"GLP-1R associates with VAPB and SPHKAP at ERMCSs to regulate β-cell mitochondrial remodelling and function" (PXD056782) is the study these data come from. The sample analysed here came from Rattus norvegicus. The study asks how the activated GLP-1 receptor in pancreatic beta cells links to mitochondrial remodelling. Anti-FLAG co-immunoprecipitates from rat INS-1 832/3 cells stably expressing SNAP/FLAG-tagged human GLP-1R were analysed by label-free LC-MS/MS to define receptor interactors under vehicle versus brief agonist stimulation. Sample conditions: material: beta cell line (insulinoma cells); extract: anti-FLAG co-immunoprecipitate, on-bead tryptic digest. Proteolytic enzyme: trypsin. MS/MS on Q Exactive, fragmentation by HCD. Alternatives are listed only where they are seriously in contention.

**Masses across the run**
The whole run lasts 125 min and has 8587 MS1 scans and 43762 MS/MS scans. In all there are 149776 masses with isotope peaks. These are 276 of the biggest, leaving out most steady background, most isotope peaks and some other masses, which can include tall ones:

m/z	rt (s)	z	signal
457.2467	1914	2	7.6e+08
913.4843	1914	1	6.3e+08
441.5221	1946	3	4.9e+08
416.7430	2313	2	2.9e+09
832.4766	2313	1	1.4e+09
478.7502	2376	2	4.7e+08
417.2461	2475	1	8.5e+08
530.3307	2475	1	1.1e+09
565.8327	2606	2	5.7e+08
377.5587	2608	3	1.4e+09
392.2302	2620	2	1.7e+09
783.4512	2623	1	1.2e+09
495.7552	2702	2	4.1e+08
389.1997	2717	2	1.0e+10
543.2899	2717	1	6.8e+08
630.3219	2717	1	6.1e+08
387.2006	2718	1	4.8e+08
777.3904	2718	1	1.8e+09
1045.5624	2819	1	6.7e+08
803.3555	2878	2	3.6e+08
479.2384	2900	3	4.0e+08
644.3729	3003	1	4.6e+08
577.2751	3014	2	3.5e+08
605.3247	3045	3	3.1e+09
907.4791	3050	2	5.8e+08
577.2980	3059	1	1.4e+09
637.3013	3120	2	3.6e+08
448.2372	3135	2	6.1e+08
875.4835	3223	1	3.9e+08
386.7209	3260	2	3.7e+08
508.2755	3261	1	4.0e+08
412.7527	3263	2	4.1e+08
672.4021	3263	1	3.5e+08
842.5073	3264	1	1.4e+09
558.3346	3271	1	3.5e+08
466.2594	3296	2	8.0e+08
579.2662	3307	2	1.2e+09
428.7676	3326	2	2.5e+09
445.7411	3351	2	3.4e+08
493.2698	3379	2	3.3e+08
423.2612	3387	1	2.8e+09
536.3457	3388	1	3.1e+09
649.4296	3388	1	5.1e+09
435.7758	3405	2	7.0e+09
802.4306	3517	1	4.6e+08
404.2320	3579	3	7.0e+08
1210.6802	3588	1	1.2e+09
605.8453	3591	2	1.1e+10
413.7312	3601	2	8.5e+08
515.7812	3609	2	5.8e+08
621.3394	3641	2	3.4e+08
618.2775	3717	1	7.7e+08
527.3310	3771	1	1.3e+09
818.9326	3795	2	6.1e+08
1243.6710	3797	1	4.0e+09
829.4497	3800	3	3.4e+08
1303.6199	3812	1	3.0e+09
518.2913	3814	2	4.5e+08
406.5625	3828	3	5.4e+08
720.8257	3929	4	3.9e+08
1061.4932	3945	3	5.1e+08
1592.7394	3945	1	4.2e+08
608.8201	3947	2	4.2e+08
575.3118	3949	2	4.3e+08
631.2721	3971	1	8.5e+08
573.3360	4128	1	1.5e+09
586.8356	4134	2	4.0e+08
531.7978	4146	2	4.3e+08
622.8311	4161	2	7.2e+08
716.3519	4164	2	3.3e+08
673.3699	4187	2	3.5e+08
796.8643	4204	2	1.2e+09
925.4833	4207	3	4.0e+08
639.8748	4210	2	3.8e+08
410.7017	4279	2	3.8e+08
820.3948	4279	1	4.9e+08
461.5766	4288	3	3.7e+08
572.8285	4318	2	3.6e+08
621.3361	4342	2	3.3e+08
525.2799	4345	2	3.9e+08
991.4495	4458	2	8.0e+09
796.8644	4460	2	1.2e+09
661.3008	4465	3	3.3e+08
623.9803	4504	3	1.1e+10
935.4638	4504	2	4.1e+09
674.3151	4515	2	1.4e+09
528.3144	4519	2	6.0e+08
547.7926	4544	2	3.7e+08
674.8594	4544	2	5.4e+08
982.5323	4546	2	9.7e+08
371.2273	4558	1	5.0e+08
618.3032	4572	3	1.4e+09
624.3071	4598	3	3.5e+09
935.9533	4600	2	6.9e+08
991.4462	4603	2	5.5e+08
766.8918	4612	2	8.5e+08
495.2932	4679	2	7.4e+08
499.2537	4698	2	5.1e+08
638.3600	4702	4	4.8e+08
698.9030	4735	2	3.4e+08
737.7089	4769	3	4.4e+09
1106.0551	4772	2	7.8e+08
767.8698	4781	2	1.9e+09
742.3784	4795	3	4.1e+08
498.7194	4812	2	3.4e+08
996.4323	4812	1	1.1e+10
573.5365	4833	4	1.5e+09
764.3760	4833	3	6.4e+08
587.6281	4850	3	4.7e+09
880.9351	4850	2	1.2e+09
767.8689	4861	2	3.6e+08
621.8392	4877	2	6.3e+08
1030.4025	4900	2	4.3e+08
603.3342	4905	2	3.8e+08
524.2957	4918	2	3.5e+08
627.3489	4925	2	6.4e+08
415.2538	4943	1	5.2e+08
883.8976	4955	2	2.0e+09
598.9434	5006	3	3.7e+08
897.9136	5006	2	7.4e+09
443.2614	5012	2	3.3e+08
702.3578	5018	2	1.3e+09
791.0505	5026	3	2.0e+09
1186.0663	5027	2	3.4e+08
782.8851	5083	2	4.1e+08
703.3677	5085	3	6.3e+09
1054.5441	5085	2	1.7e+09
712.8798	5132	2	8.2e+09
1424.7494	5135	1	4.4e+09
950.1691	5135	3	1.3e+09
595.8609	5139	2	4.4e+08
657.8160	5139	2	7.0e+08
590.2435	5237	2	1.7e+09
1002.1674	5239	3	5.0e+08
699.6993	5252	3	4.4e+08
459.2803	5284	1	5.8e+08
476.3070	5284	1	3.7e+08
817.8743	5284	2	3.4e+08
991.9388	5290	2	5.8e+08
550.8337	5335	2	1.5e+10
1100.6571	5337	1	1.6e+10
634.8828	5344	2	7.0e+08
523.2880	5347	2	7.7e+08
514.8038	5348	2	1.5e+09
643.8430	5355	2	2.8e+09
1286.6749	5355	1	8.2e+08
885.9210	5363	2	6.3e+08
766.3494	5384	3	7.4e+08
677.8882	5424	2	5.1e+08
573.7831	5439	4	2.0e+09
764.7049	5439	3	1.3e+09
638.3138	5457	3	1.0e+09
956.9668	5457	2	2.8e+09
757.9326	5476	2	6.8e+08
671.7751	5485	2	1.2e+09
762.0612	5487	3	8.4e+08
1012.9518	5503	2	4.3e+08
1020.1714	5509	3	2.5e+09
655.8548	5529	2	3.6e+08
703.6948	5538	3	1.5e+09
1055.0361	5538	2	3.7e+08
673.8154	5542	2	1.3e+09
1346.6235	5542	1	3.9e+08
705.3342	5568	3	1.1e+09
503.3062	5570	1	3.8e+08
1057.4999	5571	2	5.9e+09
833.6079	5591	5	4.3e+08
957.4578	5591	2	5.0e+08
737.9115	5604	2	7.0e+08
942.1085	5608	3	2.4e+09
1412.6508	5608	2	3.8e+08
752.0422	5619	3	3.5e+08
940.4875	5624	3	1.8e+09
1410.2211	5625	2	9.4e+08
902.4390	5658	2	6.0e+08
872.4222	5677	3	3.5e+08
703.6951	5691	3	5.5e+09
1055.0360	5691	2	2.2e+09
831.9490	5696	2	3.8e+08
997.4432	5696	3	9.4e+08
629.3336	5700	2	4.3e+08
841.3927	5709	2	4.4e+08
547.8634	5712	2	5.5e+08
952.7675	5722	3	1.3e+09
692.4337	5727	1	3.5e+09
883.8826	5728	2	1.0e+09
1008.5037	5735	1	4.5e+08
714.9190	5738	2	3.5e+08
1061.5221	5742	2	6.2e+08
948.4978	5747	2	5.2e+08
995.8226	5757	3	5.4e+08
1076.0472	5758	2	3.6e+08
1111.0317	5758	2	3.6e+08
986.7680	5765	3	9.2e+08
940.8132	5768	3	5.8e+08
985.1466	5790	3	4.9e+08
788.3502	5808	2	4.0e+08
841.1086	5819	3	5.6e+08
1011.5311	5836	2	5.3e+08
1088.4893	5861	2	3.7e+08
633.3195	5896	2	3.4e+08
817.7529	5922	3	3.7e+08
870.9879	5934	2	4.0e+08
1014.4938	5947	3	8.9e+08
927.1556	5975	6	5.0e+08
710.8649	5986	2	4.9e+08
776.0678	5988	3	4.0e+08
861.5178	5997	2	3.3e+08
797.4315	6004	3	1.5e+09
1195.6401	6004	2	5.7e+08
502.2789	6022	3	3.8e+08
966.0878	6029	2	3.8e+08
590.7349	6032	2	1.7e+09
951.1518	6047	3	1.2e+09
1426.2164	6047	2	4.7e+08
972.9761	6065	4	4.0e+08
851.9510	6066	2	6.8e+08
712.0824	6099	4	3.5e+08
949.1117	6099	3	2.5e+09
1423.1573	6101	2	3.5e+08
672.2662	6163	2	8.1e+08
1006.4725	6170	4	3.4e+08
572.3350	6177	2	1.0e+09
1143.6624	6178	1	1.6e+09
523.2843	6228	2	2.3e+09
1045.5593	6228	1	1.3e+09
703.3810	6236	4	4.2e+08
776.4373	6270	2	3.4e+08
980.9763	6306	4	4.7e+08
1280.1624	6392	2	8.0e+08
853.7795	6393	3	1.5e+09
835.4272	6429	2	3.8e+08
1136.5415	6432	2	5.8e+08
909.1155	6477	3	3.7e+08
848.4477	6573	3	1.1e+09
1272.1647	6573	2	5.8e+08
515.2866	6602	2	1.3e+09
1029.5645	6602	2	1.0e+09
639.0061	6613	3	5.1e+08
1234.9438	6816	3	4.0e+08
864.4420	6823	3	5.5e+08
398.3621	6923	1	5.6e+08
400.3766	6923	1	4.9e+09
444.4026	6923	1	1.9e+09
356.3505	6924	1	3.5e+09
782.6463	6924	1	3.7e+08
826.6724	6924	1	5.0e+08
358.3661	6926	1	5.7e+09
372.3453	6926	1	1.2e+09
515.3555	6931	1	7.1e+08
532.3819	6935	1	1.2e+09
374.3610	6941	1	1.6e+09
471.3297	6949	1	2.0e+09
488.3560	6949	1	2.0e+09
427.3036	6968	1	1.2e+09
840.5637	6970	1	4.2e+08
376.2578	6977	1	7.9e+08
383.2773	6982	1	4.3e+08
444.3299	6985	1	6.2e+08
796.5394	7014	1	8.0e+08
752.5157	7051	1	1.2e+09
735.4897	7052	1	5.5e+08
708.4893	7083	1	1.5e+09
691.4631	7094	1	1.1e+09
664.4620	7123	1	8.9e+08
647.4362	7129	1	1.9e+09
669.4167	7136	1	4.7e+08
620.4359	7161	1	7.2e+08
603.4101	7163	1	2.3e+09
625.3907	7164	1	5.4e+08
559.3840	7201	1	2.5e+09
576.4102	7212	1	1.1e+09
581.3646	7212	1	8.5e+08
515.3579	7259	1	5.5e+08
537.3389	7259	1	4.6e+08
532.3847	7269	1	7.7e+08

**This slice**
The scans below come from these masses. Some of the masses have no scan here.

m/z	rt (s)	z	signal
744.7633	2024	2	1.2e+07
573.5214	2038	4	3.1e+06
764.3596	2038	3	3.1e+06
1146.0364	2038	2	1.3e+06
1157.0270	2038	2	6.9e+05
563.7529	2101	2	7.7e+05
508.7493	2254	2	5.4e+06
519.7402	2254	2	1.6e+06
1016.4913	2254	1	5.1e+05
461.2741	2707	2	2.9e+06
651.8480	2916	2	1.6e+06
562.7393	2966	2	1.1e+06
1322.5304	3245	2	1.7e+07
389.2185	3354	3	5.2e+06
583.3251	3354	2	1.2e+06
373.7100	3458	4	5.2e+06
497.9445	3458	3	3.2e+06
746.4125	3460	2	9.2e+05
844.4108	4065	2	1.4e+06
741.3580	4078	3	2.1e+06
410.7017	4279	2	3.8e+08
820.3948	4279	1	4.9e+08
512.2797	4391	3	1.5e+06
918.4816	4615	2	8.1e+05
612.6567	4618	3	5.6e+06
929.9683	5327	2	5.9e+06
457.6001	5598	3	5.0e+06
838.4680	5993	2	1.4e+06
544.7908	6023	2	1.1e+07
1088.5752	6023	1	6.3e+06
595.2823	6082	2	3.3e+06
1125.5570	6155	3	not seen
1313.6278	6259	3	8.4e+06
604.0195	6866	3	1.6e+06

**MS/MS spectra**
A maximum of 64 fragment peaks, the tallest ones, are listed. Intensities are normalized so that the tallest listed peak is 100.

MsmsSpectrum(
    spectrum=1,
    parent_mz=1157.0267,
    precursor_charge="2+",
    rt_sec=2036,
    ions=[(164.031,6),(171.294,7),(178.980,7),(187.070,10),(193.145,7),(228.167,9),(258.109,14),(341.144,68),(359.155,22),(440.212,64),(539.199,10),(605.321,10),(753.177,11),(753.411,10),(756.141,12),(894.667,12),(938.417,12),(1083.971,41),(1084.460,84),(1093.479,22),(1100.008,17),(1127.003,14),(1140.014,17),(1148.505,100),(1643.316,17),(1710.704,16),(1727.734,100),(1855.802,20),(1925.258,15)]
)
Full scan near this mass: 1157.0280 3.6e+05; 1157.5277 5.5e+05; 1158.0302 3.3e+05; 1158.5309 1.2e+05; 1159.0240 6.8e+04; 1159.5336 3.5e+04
Match: DAATVKPTENNEEESASKQDK and a sodium ion in place of a proton (+21.982 Da), position not fixed by the fragments
Posterior probability: 40%
Next best: other, 60%
Peak assignments: {"y5": 605.321, "y15": 1727.734, "y16": 1855.802, "b2": 187.070, "b3": 258.109, "b4": 359.155, "b20(2+)": 1083.971, "y15-NH3": 1710.704, "b4-H2O": 341.144, "b5-H2O": 440.212, "precursor-NH3(2+)": 1148.505, "internal VK": 228.167}

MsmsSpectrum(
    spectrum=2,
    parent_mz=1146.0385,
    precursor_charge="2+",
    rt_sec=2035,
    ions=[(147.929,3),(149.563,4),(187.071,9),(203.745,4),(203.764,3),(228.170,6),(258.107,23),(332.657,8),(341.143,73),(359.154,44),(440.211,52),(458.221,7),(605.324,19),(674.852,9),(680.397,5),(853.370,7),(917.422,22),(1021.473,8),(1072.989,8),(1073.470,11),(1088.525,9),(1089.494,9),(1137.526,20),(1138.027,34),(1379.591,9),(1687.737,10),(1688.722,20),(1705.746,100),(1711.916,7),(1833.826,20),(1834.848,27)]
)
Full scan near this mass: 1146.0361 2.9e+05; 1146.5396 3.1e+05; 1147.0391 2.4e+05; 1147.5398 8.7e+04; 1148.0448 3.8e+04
Match: DAATVKPTENNEEESASKQDK
Posterior probability: 90%
Next best: none close
Peak assignments: {"y5": 605.324, "y9": 1021.473, "y15": 1705.746, "y15(2+)": 853.370, "y16": 1833.826, "y16(2+)": 917.422, "y20(2+)": 1088.525, "b2": 187.071, "b3": 258.107, "b4": 359.154, "b5": 458.221, "b20(2+)": 1072.989, "y15-H2O": 1687.737, "y15-NH3": 1688.722, "b4-H2O": 341.143, "b5-H2O": 440.211, "precursor-NH3(2+)": 1137.526, "internal VK": 228.170, "precursor-NH3(2+) 13C": 1138.027}

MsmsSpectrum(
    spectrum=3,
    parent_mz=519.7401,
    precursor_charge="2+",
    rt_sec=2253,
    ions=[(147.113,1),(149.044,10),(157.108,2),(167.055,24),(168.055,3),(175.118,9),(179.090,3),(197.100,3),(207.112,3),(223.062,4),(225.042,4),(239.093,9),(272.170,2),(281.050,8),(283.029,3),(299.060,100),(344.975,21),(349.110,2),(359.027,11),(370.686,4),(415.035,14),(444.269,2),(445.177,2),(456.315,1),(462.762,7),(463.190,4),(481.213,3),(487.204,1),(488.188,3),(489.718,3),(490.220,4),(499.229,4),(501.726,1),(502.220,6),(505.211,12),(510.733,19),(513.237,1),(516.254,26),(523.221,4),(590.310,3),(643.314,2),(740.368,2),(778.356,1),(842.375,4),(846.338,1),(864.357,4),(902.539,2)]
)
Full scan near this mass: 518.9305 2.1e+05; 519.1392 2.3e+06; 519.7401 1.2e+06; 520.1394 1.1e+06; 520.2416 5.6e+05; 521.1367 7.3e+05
Match: none found

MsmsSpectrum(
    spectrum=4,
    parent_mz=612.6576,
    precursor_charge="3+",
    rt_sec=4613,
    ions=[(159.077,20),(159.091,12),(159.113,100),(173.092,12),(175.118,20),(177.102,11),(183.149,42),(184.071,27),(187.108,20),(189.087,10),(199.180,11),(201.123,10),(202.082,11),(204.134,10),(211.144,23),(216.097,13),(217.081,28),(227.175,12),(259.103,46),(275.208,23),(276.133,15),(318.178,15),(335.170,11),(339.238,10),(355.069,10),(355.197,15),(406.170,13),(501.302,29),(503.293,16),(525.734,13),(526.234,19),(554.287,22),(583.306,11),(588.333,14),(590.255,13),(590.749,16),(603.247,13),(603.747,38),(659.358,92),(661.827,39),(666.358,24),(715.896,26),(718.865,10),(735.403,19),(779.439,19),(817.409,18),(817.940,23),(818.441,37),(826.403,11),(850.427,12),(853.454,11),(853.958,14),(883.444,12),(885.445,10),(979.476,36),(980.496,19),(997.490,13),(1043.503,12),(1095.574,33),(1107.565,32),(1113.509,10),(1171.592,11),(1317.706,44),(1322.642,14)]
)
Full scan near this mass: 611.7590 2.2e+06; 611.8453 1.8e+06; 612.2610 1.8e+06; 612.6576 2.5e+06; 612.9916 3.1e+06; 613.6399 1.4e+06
Match: [Carbamyl]-SAGFIPIKEDFSPEKK
Posterior probability: 90%
Next best: none close
Peak assignments: {"y2": 275.208, "y4": 501.302, "y5": 588.333, "y6": 735.403, "y7": 850.427, "y8": 979.476, "y9": 1107.565, "y9(2+)": 554.287, "y11": 1317.706, "y11(2+)": 659.358, "y12(2+)": 715.896, "y14(2+)": 817.940, "y15(2+)": 853.454, "b2": 202.082, "b3": 259.103, "b4": 406.170, "b2-H2O": 184.071, "internal AGF": 276.133, "internal GFI": 318.178, "internal PIK": 339.238, "internal PEK": 355.197, "internal PIKED": 583.306, "y14(2+) 13C": 818.441, "y15(2+) 13C": 853.958}

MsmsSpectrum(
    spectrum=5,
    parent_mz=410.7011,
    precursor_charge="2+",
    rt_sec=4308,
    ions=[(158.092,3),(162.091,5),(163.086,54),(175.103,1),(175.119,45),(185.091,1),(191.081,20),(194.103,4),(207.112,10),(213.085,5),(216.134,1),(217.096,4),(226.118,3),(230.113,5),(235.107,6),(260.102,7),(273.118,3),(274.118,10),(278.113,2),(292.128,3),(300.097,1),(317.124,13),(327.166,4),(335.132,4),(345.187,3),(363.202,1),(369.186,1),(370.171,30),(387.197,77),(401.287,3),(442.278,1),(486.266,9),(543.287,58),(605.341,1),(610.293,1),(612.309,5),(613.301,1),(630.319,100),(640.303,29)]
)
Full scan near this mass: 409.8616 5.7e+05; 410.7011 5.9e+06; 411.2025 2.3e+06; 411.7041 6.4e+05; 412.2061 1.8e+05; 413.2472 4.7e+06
Match: YNGVPDR
Posterior probability: 95%
Next best: none close
Peak assignments: {"y1": 175.119, "y3": 387.197, "y4": 486.266, "y5": 543.287, "b2": 278.113, "b3": 335.132, "y1-NH3": 158.092, "y2-NH3": 273.118, "y3-H2O": 369.186, "y3-NH3": 370.171, "y6-NH3": 640.303, "b2-H2O": 260.102, "b3-H2O": 317.124, "internal PD-CO": 185.091, "internal PD": 213.085}

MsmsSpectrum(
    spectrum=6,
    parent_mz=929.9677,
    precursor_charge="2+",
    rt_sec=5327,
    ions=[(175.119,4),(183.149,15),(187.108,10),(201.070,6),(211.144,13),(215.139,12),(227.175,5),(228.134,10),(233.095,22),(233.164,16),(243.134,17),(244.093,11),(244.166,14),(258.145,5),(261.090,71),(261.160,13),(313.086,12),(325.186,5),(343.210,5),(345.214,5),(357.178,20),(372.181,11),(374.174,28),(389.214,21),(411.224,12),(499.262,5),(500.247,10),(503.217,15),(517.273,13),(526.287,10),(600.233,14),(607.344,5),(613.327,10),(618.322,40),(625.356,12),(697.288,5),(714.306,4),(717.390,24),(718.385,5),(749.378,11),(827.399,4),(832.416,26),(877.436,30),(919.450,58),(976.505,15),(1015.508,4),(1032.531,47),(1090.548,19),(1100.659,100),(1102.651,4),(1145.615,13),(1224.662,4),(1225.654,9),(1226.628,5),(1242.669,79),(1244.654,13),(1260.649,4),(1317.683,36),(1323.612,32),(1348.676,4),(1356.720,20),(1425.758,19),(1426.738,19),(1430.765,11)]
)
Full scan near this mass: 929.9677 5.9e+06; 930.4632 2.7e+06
Match: MELENPILSDVTQNQK
Posterior probability: 99%
Next best: none close
Peak assignments: {"y3": 389.214, "y4": 517.273, "y5": 618.322, "y6": 717.390, "y7": 832.416, "y8": 919.450, "y9": 1032.531, "y10": 1145.615, "y11": 1242.669, "y12": 1356.720, "b2": 261.090, "b3": 374.174, "b4": 503.217, "b6": 714.306, "b7": 827.399, "y2-NH3": 258.145, "y4-H2O": 499.262, "y4-NH3": 500.247, "y9-NH3": 1015.508, "y11-H2O": 1224.662, "y11-NH3": 1225.654, "y11-NH3(2+)": 613.327, "b5-NH3": 600.233, "b6-NH3": 697.288, "a2": 233.095, "internal PI-CO": 183.149, "internal PI": 211.144, "internal EL-CO": 215.139, "internal IL": 227.175, "internal EL": 243.134, "internal EN": 244.093, "internal NPI": 325.186, "internal LEN": 357.178, "internal PILSD": 526.287, "internal PILSDV": 625.356}

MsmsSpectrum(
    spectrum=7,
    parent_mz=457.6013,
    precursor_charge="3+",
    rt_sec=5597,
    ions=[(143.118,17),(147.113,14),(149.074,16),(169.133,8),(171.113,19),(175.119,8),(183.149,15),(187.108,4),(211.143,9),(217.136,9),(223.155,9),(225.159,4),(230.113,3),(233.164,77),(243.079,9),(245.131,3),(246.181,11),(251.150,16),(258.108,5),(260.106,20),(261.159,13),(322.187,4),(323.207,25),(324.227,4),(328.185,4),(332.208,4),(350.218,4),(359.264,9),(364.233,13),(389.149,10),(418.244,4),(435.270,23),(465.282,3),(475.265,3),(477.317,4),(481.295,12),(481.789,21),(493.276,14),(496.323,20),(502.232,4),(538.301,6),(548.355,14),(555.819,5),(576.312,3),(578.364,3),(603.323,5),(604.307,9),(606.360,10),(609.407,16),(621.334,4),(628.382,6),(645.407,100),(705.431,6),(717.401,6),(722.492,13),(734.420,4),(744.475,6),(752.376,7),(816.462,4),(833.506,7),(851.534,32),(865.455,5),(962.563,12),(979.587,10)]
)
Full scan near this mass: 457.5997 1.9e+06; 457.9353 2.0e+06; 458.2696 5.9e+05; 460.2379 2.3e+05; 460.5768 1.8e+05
Match: FIMQELLHIVK
Posterior probability: 99%
Next best: none close
Peak assignments: {"y1": 147.113, "y2": 246.181, "y3": 359.264, "y4": 496.323, "y5": 609.407, "y6": 722.492, "y7": 851.534, "y8": 979.587, "y9(2+)": 555.819, "b2": 261.159, "y8-NH3": 962.563, "y8-H2O(2+)": 481.295, "y8-NH3(2+)": 481.789, "a2": 233.164, "internal HIV": 350.218, "internal LLH": 364.233, "internal MQE": 389.149, "internal LLHI": 477.317, "internal ELLH": 493.276, "internal IMQE": 502.232}
Probably co-isolated: GLVPILFR [z=2] - b2 171.113, y1 175.119, y2 322.187, y3 435.270, y4 548.355, y5 645.407, y6 744.475

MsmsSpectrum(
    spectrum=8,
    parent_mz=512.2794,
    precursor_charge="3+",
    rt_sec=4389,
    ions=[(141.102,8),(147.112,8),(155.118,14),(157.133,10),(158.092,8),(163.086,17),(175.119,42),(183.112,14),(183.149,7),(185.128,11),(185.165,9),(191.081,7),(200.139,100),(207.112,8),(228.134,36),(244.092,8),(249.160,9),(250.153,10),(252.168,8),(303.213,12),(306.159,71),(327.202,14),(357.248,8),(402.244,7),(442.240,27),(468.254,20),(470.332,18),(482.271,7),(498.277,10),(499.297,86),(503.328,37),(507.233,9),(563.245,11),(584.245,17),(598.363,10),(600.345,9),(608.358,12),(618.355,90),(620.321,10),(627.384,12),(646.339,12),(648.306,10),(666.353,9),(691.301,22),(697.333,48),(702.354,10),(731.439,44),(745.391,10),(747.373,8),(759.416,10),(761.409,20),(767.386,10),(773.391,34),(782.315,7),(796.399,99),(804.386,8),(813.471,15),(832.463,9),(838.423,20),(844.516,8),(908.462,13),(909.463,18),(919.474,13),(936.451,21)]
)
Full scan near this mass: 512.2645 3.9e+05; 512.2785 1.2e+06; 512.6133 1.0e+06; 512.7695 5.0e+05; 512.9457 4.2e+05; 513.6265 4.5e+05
Match: [Carbamyl]-FEKDQIIDSLKR
Posterior probability: 85%
Next best: other, 15%
Peak assignments: {"y1": 175.119, "y2": 303.213, "y4": 503.328, "y4(2+)": 252.168, "y5": 618.355, "y6": 731.439, "y7": 844.516, "y10(2+)": 608.358, "b1": 191.081, "b4": 563.245, "b5": 691.301, "b6": 804.386, "y1-NH3": 158.092, "y3-NH3(2+)": 200.139, "y5-H2O": 600.345, "a1": 163.086}

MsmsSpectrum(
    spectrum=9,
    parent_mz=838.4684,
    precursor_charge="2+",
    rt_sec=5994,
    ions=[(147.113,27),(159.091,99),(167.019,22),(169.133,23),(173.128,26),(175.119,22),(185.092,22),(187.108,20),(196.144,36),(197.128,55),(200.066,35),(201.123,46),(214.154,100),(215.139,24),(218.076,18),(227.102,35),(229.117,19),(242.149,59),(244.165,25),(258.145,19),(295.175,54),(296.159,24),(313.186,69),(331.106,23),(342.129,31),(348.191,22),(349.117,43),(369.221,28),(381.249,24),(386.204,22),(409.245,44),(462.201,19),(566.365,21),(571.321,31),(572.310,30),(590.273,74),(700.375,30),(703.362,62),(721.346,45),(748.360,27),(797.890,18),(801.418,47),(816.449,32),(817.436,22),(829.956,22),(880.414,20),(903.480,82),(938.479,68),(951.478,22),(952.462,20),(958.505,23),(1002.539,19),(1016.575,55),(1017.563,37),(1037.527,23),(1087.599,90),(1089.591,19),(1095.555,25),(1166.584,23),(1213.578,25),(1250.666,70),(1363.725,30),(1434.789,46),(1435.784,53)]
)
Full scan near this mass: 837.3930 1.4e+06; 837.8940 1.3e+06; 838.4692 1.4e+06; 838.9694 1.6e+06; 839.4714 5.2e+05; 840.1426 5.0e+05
Match: QIALYALSLLGEEQK
Posterior probability: 99%
Next best: none close
Peak assignments: {"y1": 147.113, "y5": 590.273, "y6": 703.362, "y7": 816.449, "y8": 903.480, "y9": 1016.575, "y10": 1087.599, "y11": 1250.666, "y12": 1363.725, "y13": 1434.789, "b2": 242.149, "b3": 313.186, "y2-NH3": 258.145, "y3-H2O": 386.204, "b3-H2O": 295.175, "b3-NH3": 296.159, "b4-NH3": 409.245, "b5-H2O": 571.321, "b5-NH3": 572.310, "a2": 214.154, "precursor-NH3(2+)": 829.956, "internal LS-CO": 173.128, "internal LS": 201.123, "internal ALY": 348.191, "y13 13C": 1435.784}

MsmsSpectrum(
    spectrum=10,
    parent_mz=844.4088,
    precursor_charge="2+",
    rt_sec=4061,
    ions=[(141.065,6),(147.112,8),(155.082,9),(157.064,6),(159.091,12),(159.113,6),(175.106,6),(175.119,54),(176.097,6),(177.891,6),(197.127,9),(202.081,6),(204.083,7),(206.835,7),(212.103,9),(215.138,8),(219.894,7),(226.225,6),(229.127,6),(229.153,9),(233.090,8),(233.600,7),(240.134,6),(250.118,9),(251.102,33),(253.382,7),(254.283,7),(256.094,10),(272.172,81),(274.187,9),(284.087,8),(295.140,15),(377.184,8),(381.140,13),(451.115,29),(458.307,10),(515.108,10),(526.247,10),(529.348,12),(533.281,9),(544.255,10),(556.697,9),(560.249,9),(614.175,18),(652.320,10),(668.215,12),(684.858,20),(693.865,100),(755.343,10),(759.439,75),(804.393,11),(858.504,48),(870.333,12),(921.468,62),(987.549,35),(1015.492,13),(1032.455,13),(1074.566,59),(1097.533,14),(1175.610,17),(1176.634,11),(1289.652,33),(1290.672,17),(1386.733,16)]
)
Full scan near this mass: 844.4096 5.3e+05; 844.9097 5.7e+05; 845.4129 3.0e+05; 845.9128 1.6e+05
Match: EGDPGGTSEVTEAALVR
Posterior probability: 99%
Next best: none close
Peak assignments: {"y1": 175.119, "y2": 274.187, "y4": 458.307, "y5": 529.348, "y7": 759.439, "y8": 858.504, "y9": 987.549, "y10": 1074.566, "y11": 1175.610, "y13": 1289.652, "y14": 1386.733, "y14(2+)": 693.865, "y14-H2O(2+)": 684.858, "b3-H2O": 284.087, "b4-H2O": 381.140, "internal PG": 155.082, "internal PGG": 212.103}

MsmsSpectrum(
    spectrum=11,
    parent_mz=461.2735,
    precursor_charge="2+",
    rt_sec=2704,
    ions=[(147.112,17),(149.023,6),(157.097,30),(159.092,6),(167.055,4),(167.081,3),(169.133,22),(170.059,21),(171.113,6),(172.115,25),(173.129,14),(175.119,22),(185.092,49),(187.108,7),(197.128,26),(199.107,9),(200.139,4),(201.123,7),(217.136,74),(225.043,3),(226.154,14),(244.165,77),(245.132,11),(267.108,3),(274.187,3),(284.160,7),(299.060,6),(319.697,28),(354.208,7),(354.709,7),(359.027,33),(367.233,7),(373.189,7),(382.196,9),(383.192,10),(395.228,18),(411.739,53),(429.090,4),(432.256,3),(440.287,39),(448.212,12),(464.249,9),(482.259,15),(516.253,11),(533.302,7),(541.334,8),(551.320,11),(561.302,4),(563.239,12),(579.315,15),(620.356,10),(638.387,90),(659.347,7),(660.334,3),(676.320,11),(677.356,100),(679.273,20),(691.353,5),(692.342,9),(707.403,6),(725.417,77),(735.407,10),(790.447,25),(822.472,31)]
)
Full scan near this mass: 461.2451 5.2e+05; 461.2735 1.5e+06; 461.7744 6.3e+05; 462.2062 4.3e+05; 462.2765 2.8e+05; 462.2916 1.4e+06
Match: VPSPTPVPK
Posterior probability: 99%
Next best: none close
Peak assignments: {"y1": 147.112, "y2": 244.165, "y4": 440.287, "y5": 541.334, "y6": 638.387, "y6(2+)": 319.697, "y7": 725.417, "y8": 822.472, "y8(2+)": 411.739, "b2": 197.128, "b3": 284.160, "b5": 482.259, "b6": 579.315, "y2-H2O": 226.154, "y7-H2O": 707.403, "y7-H2O(2+)": 354.208, "b5-H2O": 464.249, "b6-H2O": 561.302, "a2": 169.133, "a6": 551.320, "internal PS-CO": 157.097, "internal PS-H2O": 167.081, "internal PT-CO": 171.113, "internal PS": 185.092, "internal PT": 199.107, "internal PSPT": 383.192, "internal PTPV": 395.228}

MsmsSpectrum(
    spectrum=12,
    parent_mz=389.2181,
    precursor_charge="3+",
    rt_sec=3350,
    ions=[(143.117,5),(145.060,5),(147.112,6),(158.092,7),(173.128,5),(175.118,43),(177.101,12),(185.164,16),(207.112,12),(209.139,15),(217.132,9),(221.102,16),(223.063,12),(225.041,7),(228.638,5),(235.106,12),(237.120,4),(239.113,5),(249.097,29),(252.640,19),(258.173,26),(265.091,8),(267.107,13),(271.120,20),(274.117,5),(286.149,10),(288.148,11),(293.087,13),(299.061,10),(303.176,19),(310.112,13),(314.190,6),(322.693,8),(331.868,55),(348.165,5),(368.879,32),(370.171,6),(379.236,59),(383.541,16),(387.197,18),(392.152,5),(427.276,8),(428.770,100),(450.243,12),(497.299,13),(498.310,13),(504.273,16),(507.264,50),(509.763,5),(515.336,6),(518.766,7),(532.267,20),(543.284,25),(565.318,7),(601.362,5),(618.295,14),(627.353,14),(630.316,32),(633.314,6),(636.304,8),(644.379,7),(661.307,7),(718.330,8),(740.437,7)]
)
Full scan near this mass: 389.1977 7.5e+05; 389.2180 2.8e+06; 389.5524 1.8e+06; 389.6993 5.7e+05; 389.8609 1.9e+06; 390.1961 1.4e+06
Match: [Carbamyl]-EHVIEALRR
Posterior probability: 90%
Next best: none close
Peak assignments: {"y1": 175.118, "y4": 515.336, "y4(2+)": 258.173, "y5": 644.379, "y5(2+)": 322.693, "y6(2+)": 379.236, "y7(2+)": 428.770, "y8(2+)": 497.299, "y8(3+)": 331.868, "b2": 310.112, "y1-NH3": 158.092, "y2-NH3": 314.190, "y3-NH3": 427.276, "y4-NH3": 498.310, "y5-NH3": 627.353, "y6-NH3": 740.437, "a1": 145.060, "precursor-NH3(3+)": 383.541}

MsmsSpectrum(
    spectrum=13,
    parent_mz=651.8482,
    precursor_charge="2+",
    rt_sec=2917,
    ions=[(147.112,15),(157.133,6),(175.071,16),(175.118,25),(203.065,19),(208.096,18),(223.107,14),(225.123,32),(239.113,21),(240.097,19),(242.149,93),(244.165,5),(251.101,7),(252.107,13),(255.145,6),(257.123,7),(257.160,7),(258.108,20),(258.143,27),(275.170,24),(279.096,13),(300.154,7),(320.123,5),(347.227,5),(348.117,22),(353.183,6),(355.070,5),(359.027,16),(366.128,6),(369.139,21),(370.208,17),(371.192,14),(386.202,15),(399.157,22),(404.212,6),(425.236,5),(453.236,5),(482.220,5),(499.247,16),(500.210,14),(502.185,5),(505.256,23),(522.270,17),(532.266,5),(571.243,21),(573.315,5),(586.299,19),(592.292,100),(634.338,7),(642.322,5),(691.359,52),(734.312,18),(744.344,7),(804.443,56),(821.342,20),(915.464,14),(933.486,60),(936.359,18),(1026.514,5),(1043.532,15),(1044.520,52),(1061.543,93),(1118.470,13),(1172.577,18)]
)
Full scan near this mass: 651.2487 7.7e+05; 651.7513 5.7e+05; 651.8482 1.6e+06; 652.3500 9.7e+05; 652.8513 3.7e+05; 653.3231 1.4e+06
Match: LQQELVSTEQK
Posterior probability: 99%
Next best: none close
Peak assignments: {"y1": 147.112, "y2": 275.170, "y3": 404.212, "y4": 505.256, "y5": 592.292, "y6": 691.359, "y7": 804.443, "y8": 933.486, "y9": 1061.543, "b2": 242.149, "b3": 370.208, "b4": 499.247, "y2-H2O": 257.160, "y2-NH3": 258.143, "y3-H2O": 386.202, "y9-H2O": 1043.532, "y9-NH3": 1044.520, "y9-H2O(2+)": 522.270, "y10-NH3": 1172.577, "y10-H2O(2+)": 586.299, "b2-NH3": 225.123, "b3-NH3": 353.183, "b4-NH3": 482.220, "internal QE-H2O": 240.097, "internal QQ": 257.123, "internal QE": 258.108, "internal QEL": 371.192}

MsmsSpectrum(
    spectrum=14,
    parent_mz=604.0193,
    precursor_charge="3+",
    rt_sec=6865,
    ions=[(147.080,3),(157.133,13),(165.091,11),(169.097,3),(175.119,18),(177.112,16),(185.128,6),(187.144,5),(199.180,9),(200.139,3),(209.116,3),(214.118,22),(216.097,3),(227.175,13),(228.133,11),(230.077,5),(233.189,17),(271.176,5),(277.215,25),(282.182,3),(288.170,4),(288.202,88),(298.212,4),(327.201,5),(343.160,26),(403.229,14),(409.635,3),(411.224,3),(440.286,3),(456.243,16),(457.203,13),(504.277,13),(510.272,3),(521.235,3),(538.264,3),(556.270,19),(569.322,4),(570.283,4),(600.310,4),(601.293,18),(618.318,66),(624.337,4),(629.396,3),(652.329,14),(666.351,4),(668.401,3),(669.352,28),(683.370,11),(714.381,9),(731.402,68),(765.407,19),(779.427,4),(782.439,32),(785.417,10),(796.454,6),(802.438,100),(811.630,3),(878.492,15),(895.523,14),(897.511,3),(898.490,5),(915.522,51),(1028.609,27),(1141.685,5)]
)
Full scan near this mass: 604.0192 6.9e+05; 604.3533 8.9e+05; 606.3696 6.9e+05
Match: VNINDIILIALNTDLR
Posterior probability: 99%
Next best: none close
Peak assignments: {"y1": 175.119, "y2": 288.202, "y3": 403.229, "y4": 504.277, "y5": 618.318, "y6": 731.402, "y7": 802.438, "y8": 915.522, "y9": 1028.609, "y10": 1141.685, "b2": 214.118, "b3": 327.201, "b5": 556.270, "b6": 669.352, "b7": 782.439, "b8": 895.523, "y2-NH3": 271.176, "y5-H2O": 600.310, "y5-NH3": 601.293, "y6-NH3": 714.381, "y7-NH3": 785.417, "y8-H2O": 897.511, "y8-NH3": 898.490, "b5-H2O": 538.264, "b6-NH3": 652.329, "b7-NH3": 765.407, "b8-NH3": 878.492, "internal IA-CO": 157.133, "internal IA": 185.128, "internal II-CO": 199.180, "internal NI-CO": 200.139, "internal NT": 216.097, "internal II": 227.175, "internal NI": 228.133, "internal ND": 230.077, "internal LIA": 298.212, "internal IND": 343.160, "internal INDI": 456.243, "internal NIND": 457.203}

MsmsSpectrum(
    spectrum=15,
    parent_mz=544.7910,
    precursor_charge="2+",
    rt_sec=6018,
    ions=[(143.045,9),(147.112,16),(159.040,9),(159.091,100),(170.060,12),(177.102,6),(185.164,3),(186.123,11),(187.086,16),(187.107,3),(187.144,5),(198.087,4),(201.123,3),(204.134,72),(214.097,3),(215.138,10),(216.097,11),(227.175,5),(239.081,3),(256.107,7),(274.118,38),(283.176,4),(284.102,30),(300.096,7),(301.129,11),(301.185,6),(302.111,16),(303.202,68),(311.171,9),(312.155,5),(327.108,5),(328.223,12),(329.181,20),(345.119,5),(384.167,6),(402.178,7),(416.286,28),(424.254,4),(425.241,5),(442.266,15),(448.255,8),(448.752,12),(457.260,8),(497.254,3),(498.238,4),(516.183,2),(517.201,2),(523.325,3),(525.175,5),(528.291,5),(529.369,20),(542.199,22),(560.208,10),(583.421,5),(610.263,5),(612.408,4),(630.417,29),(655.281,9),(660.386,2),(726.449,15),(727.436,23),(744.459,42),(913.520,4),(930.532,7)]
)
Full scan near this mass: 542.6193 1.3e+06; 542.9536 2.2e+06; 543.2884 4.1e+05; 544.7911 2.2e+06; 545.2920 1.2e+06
Match: [Carbamyl]-DWNTLIVGK
Posterior probability: 90%
Next best: none close
Peak assignments: {"y1": 147.112, "y2": 204.134, "y3": 303.202, "y4": 416.286, "y5": 529.369, "y6": 630.417, "y7": 744.459, "y8": 930.532, "b1": 159.040, "b2": 345.119, "b4": 560.208, "y2-H2O": 186.123, "y2-NH3": 187.107, "y6-H2O": 612.408, "y7-H2O": 726.449, "y7-NH3": 727.436, "y8-NH3": 913.520, "y8-NH3(2+)": 457.260, "b2-H2O": 327.108, "b4-H2O": 542.199, "b5-H2O": 655.281, "internal TL-CO": 187.144, "internal NT-H2O": 198.087, "internal TL": 215.138, "internal NT": 216.097, "internal LI": 227.175, "internal WN": 301.129, "internal NTL-H2O": 311.171, "internal TLI": 328.223, "internal NTL": 329.181, "internal WNT-H2O": 384.167, "internal WNT": 402.178, "internal NTLI": 442.266, "imm. W": 159.091}

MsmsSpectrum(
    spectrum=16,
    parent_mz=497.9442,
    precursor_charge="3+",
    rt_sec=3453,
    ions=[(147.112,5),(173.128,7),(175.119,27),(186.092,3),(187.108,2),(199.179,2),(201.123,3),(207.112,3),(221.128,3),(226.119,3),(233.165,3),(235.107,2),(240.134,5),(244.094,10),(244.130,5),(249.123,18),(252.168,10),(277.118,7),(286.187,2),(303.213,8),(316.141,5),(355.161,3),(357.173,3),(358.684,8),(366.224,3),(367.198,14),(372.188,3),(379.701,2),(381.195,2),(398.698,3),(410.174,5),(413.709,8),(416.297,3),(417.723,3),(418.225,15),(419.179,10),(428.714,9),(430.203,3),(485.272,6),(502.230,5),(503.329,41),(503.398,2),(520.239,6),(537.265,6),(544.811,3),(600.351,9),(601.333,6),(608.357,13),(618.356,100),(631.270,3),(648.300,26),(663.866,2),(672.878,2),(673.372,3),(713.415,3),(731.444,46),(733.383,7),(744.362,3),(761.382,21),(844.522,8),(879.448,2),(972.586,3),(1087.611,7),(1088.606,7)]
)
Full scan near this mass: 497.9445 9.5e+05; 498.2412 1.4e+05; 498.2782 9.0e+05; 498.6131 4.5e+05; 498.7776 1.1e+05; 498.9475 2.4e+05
Compared with scan 8, the neutral mass is about 43.01 Da lighter. The peaks in common include that scan's y1, y2, y4, y4(2+), y5, y6, y7 and y10(2+). Shifted by that mass: scan 8's b4 to 520.239, b5 to 648.300, b6 to 761.382.
Match: FEKDQIIDSLKR
Posterior probability: 99%
Next best: none close
Peak assignments: {"y1": 175.119, "y2": 303.213, "y3": 416.297, "y4": 503.329, "y4(2+)": 252.168, "y5": 618.356, "y6": 731.444, "y6(2+)": 366.224, "y7": 844.522, "y8": 972.586, "y9": 1087.611, "y10(2+)": 608.357, "y11(2+)": 672.878, "b2": 277.118, "b4": 520.239, "b5": 648.300, "b6": 761.382, "b6(2+)": 381.195, "y2-NH3": 286.187, "y5-H2O": 600.351, "y5-NH3": 601.333, "y11-H2O(2+)": 663.866, "b4-H2O": 502.230, "b5-NH3": 631.270, "b5-NH3(2+)": 316.141, "b6-NH3": 744.362, "b6-H2O(2+)": 372.188, "a2": 249.123, "a6": 733.383, "internal SL-CO": 173.128, "internal SL": 201.123, "internal DQ": 244.094, "internal KD": 244.130, "internal KDQI": 485.272, "y9 13C": 1088.606}

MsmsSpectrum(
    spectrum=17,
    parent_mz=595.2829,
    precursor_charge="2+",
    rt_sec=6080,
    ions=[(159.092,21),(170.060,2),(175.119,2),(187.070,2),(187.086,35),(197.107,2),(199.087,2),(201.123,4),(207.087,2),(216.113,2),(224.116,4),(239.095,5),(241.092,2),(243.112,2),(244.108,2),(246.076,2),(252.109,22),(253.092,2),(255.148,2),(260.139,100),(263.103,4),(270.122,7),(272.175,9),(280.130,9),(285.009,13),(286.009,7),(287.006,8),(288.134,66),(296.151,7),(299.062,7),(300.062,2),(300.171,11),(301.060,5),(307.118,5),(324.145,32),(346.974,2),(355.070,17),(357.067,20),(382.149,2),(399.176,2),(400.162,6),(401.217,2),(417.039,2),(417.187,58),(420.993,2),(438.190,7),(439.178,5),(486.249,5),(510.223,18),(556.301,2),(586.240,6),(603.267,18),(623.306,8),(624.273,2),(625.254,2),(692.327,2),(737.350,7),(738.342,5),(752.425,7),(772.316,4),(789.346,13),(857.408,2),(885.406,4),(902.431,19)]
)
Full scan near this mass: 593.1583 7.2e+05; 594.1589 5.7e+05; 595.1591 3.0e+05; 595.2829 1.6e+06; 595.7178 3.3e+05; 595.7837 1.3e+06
Match: TWLWWHNF
Posterior probability: 99%
Next best: none close
Peak assignments: {"y2": 280.130, "y3": 417.187, "y4": 603.267, "y5": 789.346, "y6": 902.431, "b2": 288.134, "b3": 401.217, "y2-NH3": 263.103, "y3-H2O": 399.176, "y3-NH3": 400.162, "y4-NH3": 586.240, "y5-NH3": 772.316, "y6-NH3": 885.406, "b2-H2O": 270.122, "a2": 260.139, "internal HN-CO": 224.116, "internal HN": 252.109, "internal WL-CO": 272.175, "internal WH-CO": 296.151, "internal WL": 300.171, "internal WH": 324.145, "internal WHN": 438.190, "internal WLW": 486.249, "internal WWH": 510.223, "internal LWWH": 623.306, "imm. W": 159.092}

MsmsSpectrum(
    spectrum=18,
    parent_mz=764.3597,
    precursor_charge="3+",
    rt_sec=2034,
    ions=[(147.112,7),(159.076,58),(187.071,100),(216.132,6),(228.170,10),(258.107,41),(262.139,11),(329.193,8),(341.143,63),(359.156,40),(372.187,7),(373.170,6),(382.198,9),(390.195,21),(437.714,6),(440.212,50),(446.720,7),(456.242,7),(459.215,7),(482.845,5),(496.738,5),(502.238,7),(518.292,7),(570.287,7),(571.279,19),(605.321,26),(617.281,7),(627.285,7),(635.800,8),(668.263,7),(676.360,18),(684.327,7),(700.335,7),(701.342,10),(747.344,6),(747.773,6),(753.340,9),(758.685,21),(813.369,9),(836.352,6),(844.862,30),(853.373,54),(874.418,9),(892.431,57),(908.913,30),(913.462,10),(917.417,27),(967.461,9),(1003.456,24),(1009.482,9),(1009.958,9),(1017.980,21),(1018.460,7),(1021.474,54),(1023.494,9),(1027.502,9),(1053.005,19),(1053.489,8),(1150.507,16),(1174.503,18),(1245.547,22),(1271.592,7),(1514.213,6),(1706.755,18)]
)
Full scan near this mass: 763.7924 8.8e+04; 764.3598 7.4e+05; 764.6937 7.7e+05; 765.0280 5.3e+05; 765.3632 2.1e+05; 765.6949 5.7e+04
Same neutral mass as scan 2, at another charge and at about the same time. The peaks in common include scan 2's b2, b3, b4, y5, y9, y15(2+) and y16(2+).
Match: DAATVKPTENNEEESASKQDK
Posterior probability: 99%
Next best: none close
Peak assignments: {"y1": 147.112, "y2": 262.139, "y3": 390.195, "y4": 518.292, "y5": 605.321, "y6": 676.360, "y7(2+)": 382.198, "y8": 892.431, "y8(2+)": 446.720, "y9": 1021.474, "y10": 1150.507, "y15(2+)": 853.373, "y16(2+)": 917.417, "y19(2+)": 1053.005, "b2": 187.071, "b3": 258.107, "b4": 359.156, "b9": 913.462, "b10": 1027.502, "b11(2+)": 571.279, "b12(2+)": 635.800, "y3-H2O": 372.187, "y3-NH3": 373.170, "y8-H2O": 874.418, "y8-H2O(2+)": 437.714, "y9-H2O": 1003.456, "y9-H2O(2+)": 502.238, "y15-NH3(2+)": 844.862, "y16-NH3(2+)": 908.913, "b4-H2O": 341.143, "b5-H2O": 440.212, "b10-H2O": 1009.482, "b12-NH3(2+)": 627.285, "a2": 159.076, "precursor-NH3(3+)": 758.685, "internal SK": 216.132, "internal VK": 228.170, "internal KPTE": 456.242, "internal SKQD": 459.215}

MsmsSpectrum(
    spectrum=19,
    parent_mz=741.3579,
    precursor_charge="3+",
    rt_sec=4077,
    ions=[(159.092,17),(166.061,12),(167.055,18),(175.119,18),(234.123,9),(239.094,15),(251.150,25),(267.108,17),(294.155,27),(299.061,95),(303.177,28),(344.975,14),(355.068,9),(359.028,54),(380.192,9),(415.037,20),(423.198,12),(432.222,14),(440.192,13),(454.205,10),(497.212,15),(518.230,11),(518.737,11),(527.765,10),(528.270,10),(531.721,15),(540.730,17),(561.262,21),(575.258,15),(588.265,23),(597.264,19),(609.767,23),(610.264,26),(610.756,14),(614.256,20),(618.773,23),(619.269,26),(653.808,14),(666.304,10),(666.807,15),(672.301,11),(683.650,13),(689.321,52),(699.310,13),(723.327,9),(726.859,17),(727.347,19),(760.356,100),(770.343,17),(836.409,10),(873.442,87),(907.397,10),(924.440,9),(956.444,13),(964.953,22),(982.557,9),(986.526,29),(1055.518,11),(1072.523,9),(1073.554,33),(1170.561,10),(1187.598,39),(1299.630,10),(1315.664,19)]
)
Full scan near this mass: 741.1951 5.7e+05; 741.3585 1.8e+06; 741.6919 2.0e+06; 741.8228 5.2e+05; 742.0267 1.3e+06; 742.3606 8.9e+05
Match: [Carbamyl]-IHEEFAHQNSLLAQEEQR
Posterior probability: 80%
Next best: other, 20%
Peak assignments: {"y1": 175.119, "y2": 303.177, "y3": 432.222, "y4": 561.262, "y5": 689.321, "y6": 760.356, "y7": 873.442, "y8": 986.526, "y9": 1073.554, "y10": 1187.598, "y11": 1315.664, "y12(2+)": 726.859, "y16(2+)": 964.953, "b2": 294.155, "b3": 423.198, "b5": 699.310, "b6": 770.343, "b7": 907.397, "b7(2+)": 454.205, "b8(2+)": 518.230, "b9(2+)": 575.258, "b10(2+)": 618.773, "y5-NH3": 672.301, "y9-H2O(2+)": 528.270, "y10-NH3": 1170.561, "y16-NH3(2+)": 956.444, "b10-H2O(2+)": 609.767, "b10-NH3(2+)": 610.264, "b11-H2O(2+)": 666.304, "b11-NH3(2+)": 666.807, "internal HE": 267.108, "b8(2+) 13C": 518.737, "b10(2+) 13C": 619.269}

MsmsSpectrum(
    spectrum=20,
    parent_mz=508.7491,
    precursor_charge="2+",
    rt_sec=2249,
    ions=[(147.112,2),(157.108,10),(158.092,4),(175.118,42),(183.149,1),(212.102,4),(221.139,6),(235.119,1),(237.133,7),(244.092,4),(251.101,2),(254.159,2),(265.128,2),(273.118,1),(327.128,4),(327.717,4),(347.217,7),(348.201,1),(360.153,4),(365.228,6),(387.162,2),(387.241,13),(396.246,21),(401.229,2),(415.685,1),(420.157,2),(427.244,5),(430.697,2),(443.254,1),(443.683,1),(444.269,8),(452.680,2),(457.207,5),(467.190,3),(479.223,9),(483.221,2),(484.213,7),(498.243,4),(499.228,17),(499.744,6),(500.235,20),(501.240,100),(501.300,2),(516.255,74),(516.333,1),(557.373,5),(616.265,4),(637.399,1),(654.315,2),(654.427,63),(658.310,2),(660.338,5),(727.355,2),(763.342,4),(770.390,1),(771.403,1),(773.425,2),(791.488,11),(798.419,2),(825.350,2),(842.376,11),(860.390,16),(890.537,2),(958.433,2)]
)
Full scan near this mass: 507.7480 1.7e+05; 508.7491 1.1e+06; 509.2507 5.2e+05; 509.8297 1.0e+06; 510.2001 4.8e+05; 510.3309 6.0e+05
Match: RPFDPNDR
Posterior probability: 99%
Next best: none close
Peak assignments: {"y1": 175.118, "y4": 501.240, "y5": 616.265, "y6": 763.342, "y7": 860.390, "y7(2+)": 430.697, "b2": 254.159, "b3": 401.229, "b4": 516.255, "b6": 727.355, "b7": 842.376, "y1-H2O": 157.108, "y1-NH3": 158.092, "y2-NH3": 273.118, "y3-NH3": 387.162, "y4-NH3": 484.213, "b2-NH3": 237.133, "b4-H2O": 498.243, "b4-NH3": 499.228, "b7-NH3": 825.350, "precursor-H2O(2+)": 499.744, "precursor-NH3(2+)": 500.235, "internal PN": 212.102, "internal DPN": 327.128, "internal PFD": 360.153, "internal PFDP": 457.207}

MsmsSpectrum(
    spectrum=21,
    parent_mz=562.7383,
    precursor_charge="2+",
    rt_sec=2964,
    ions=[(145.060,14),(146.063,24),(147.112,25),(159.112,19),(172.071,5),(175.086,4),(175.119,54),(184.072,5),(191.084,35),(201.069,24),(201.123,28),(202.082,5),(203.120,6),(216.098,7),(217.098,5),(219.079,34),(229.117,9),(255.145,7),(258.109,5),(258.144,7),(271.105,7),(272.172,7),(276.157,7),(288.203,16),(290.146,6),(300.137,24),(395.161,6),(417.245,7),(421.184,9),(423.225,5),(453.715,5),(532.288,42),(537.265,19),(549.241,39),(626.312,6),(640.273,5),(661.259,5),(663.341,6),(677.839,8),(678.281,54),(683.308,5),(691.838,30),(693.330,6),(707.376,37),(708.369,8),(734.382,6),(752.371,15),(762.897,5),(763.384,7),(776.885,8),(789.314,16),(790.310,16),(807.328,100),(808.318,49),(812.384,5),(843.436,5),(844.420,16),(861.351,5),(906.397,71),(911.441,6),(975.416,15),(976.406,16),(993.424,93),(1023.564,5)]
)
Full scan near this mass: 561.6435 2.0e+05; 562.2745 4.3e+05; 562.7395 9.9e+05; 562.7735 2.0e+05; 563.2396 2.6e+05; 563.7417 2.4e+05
Match: MSVEEQMDR
Posterior probability: 99%
Next best: none close
Peak assignments: {"y1": 175.119, "y2": 290.146, "y3": 421.184, "y4": 549.241, "y5": 678.281, "y6": 807.328, "y7": 906.397, "y8": 993.424, "b2": 219.079, "y5-NH3": 661.259, "y6-H2O": 789.314, "y6-NH3": 790.310, "y6-H2O(2+)": 395.161, "y8-H2O": 975.416, "y8-NH3": 976.406, "b2-H2O": 201.069, "b3-H2O": 300.137, "a2": 191.084, "internal VE-CO": 201.123, "internal VE": 229.117, "internal EQ": 258.109}

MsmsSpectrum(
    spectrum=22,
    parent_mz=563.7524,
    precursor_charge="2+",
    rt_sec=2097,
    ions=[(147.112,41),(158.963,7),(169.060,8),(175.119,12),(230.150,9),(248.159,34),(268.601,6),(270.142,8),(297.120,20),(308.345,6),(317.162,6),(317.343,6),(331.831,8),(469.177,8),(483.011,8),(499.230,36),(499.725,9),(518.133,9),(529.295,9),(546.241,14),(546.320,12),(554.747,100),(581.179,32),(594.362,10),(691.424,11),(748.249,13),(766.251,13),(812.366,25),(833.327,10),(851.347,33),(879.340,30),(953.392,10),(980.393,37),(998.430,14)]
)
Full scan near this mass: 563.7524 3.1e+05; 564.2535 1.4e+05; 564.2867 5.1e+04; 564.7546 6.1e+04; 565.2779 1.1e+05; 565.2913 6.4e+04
Match: EGQEDQGLTK + a sodium ion in place of a proton (+21.982 Da) (site open)
Posterior probability: 90%
Next best: none close
Peak assignments: {"y1": 147.112, "y2": 248.159, "y5": 546.320, "y7": 812.366, "y9(2+)": 499.230, "b5": 581.179, "b7": 766.251, "b8": 879.340, "b9": 980.393, "y2-H2O": 230.150, "y5-NH3": 529.295, "b2-H2O": 169.060, "b3-H2O": 297.120, "b7-H2O": 748.249, "a8": 851.347, "precursor-H2O(2+)": 554.747}

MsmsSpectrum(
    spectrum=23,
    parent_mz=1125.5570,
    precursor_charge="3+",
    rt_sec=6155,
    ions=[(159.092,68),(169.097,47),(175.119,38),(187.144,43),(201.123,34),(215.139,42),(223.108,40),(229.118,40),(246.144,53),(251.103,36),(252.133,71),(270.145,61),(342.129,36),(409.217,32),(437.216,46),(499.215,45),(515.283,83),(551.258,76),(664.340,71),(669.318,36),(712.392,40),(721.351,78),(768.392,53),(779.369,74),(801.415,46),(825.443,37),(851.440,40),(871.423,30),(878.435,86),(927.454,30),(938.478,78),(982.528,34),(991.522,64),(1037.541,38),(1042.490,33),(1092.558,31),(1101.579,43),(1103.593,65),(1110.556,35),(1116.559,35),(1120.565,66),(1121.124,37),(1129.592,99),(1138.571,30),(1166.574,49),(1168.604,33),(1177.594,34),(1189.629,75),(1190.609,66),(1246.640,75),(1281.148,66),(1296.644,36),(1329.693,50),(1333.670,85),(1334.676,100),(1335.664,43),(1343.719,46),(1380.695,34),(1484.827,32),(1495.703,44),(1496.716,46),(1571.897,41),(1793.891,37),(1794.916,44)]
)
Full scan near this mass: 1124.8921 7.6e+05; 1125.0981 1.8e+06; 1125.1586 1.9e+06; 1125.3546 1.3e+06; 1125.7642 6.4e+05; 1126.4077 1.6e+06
Match: SYIEGYVPSQADVAVFEAISGPPPADLCHALR as its M+2 isotope
Posterior probability: 90%
Next best: none close
Peak assignments: {"y1": 175.119, "y6": 712.392, "y10": 1092.558, "y11": 1189.629, "y12": 1246.640, "y13": 1333.670, "y17": 1793.891, "y25(2+)": 1281.148, "b2": 251.103, "y18-NH3(2+)": 938.478, "y22-NH3(2+)": 1116.559, "y29-NH3(2+)": 1496.716, "a2": 223.108, "internal GPP": 252.133, "internal PSQAD": 499.215, "y13 13C": 1334.676}

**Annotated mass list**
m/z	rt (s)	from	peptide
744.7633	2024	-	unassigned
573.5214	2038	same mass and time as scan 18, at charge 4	DAATVKPTENNEEESASKQDK
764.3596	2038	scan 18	DAATVKPTENNEEESASKQDK
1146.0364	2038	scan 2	DAATVKPTENNEEESASKQDK
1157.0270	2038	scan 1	DAATVKPTENNEEESASKQDK + a sodium ion in place of a proton (+21.982 Da) (site open) (only a guess)
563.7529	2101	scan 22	EGQEDQGLTK + a sodium ion in place of a proton (+21.982 Da) (site open)
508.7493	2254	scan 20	RPFDPNDR
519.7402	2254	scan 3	unassigned
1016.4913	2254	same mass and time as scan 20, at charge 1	RPFDPNDR
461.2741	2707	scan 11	VPSPTPVPK
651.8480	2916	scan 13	LQQELVSTEQK
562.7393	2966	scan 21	MSVEEQMDR
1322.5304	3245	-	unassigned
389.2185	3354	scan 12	[Carbamyl]-EHVIEALRR
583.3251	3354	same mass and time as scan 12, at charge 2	[Carbamyl]-EHVIEALRR
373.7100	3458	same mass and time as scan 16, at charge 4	FEKDQIIDSLKR
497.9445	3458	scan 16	FEKDQIIDSLKR
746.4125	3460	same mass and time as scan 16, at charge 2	FEKDQIIDSLKR
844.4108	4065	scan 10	EGDPGGTSEVTEAALVR
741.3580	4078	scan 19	[Carbamyl]-IHEEFAHQNSLLAQEEQR (uncertain)
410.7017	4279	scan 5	YNGVPDR
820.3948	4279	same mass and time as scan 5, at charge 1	YNGVPDR
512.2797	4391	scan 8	[Carbamyl]-FEKDQIIDSLKR
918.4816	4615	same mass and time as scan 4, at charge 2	[Carbamyl]-SAGFIPIKEDFSPEKK
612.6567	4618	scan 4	[Carbamyl]-SAGFIPIKEDFSPEKK
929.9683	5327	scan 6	MELENPILSDVTQNQK
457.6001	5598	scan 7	FIMQELLHIVK
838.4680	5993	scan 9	QIALYALSLLGEEQK
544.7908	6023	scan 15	[Carbamyl]-DWNTLIVGK
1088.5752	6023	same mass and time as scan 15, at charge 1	[Carbamyl]-DWNTLIVGK
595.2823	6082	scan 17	TWLWWHNF
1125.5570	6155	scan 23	SYIEGYVPSQADVAVFEAISGPPPADLCHALR as its M+2 isotope
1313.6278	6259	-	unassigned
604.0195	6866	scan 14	VNINDIILIALNTDLR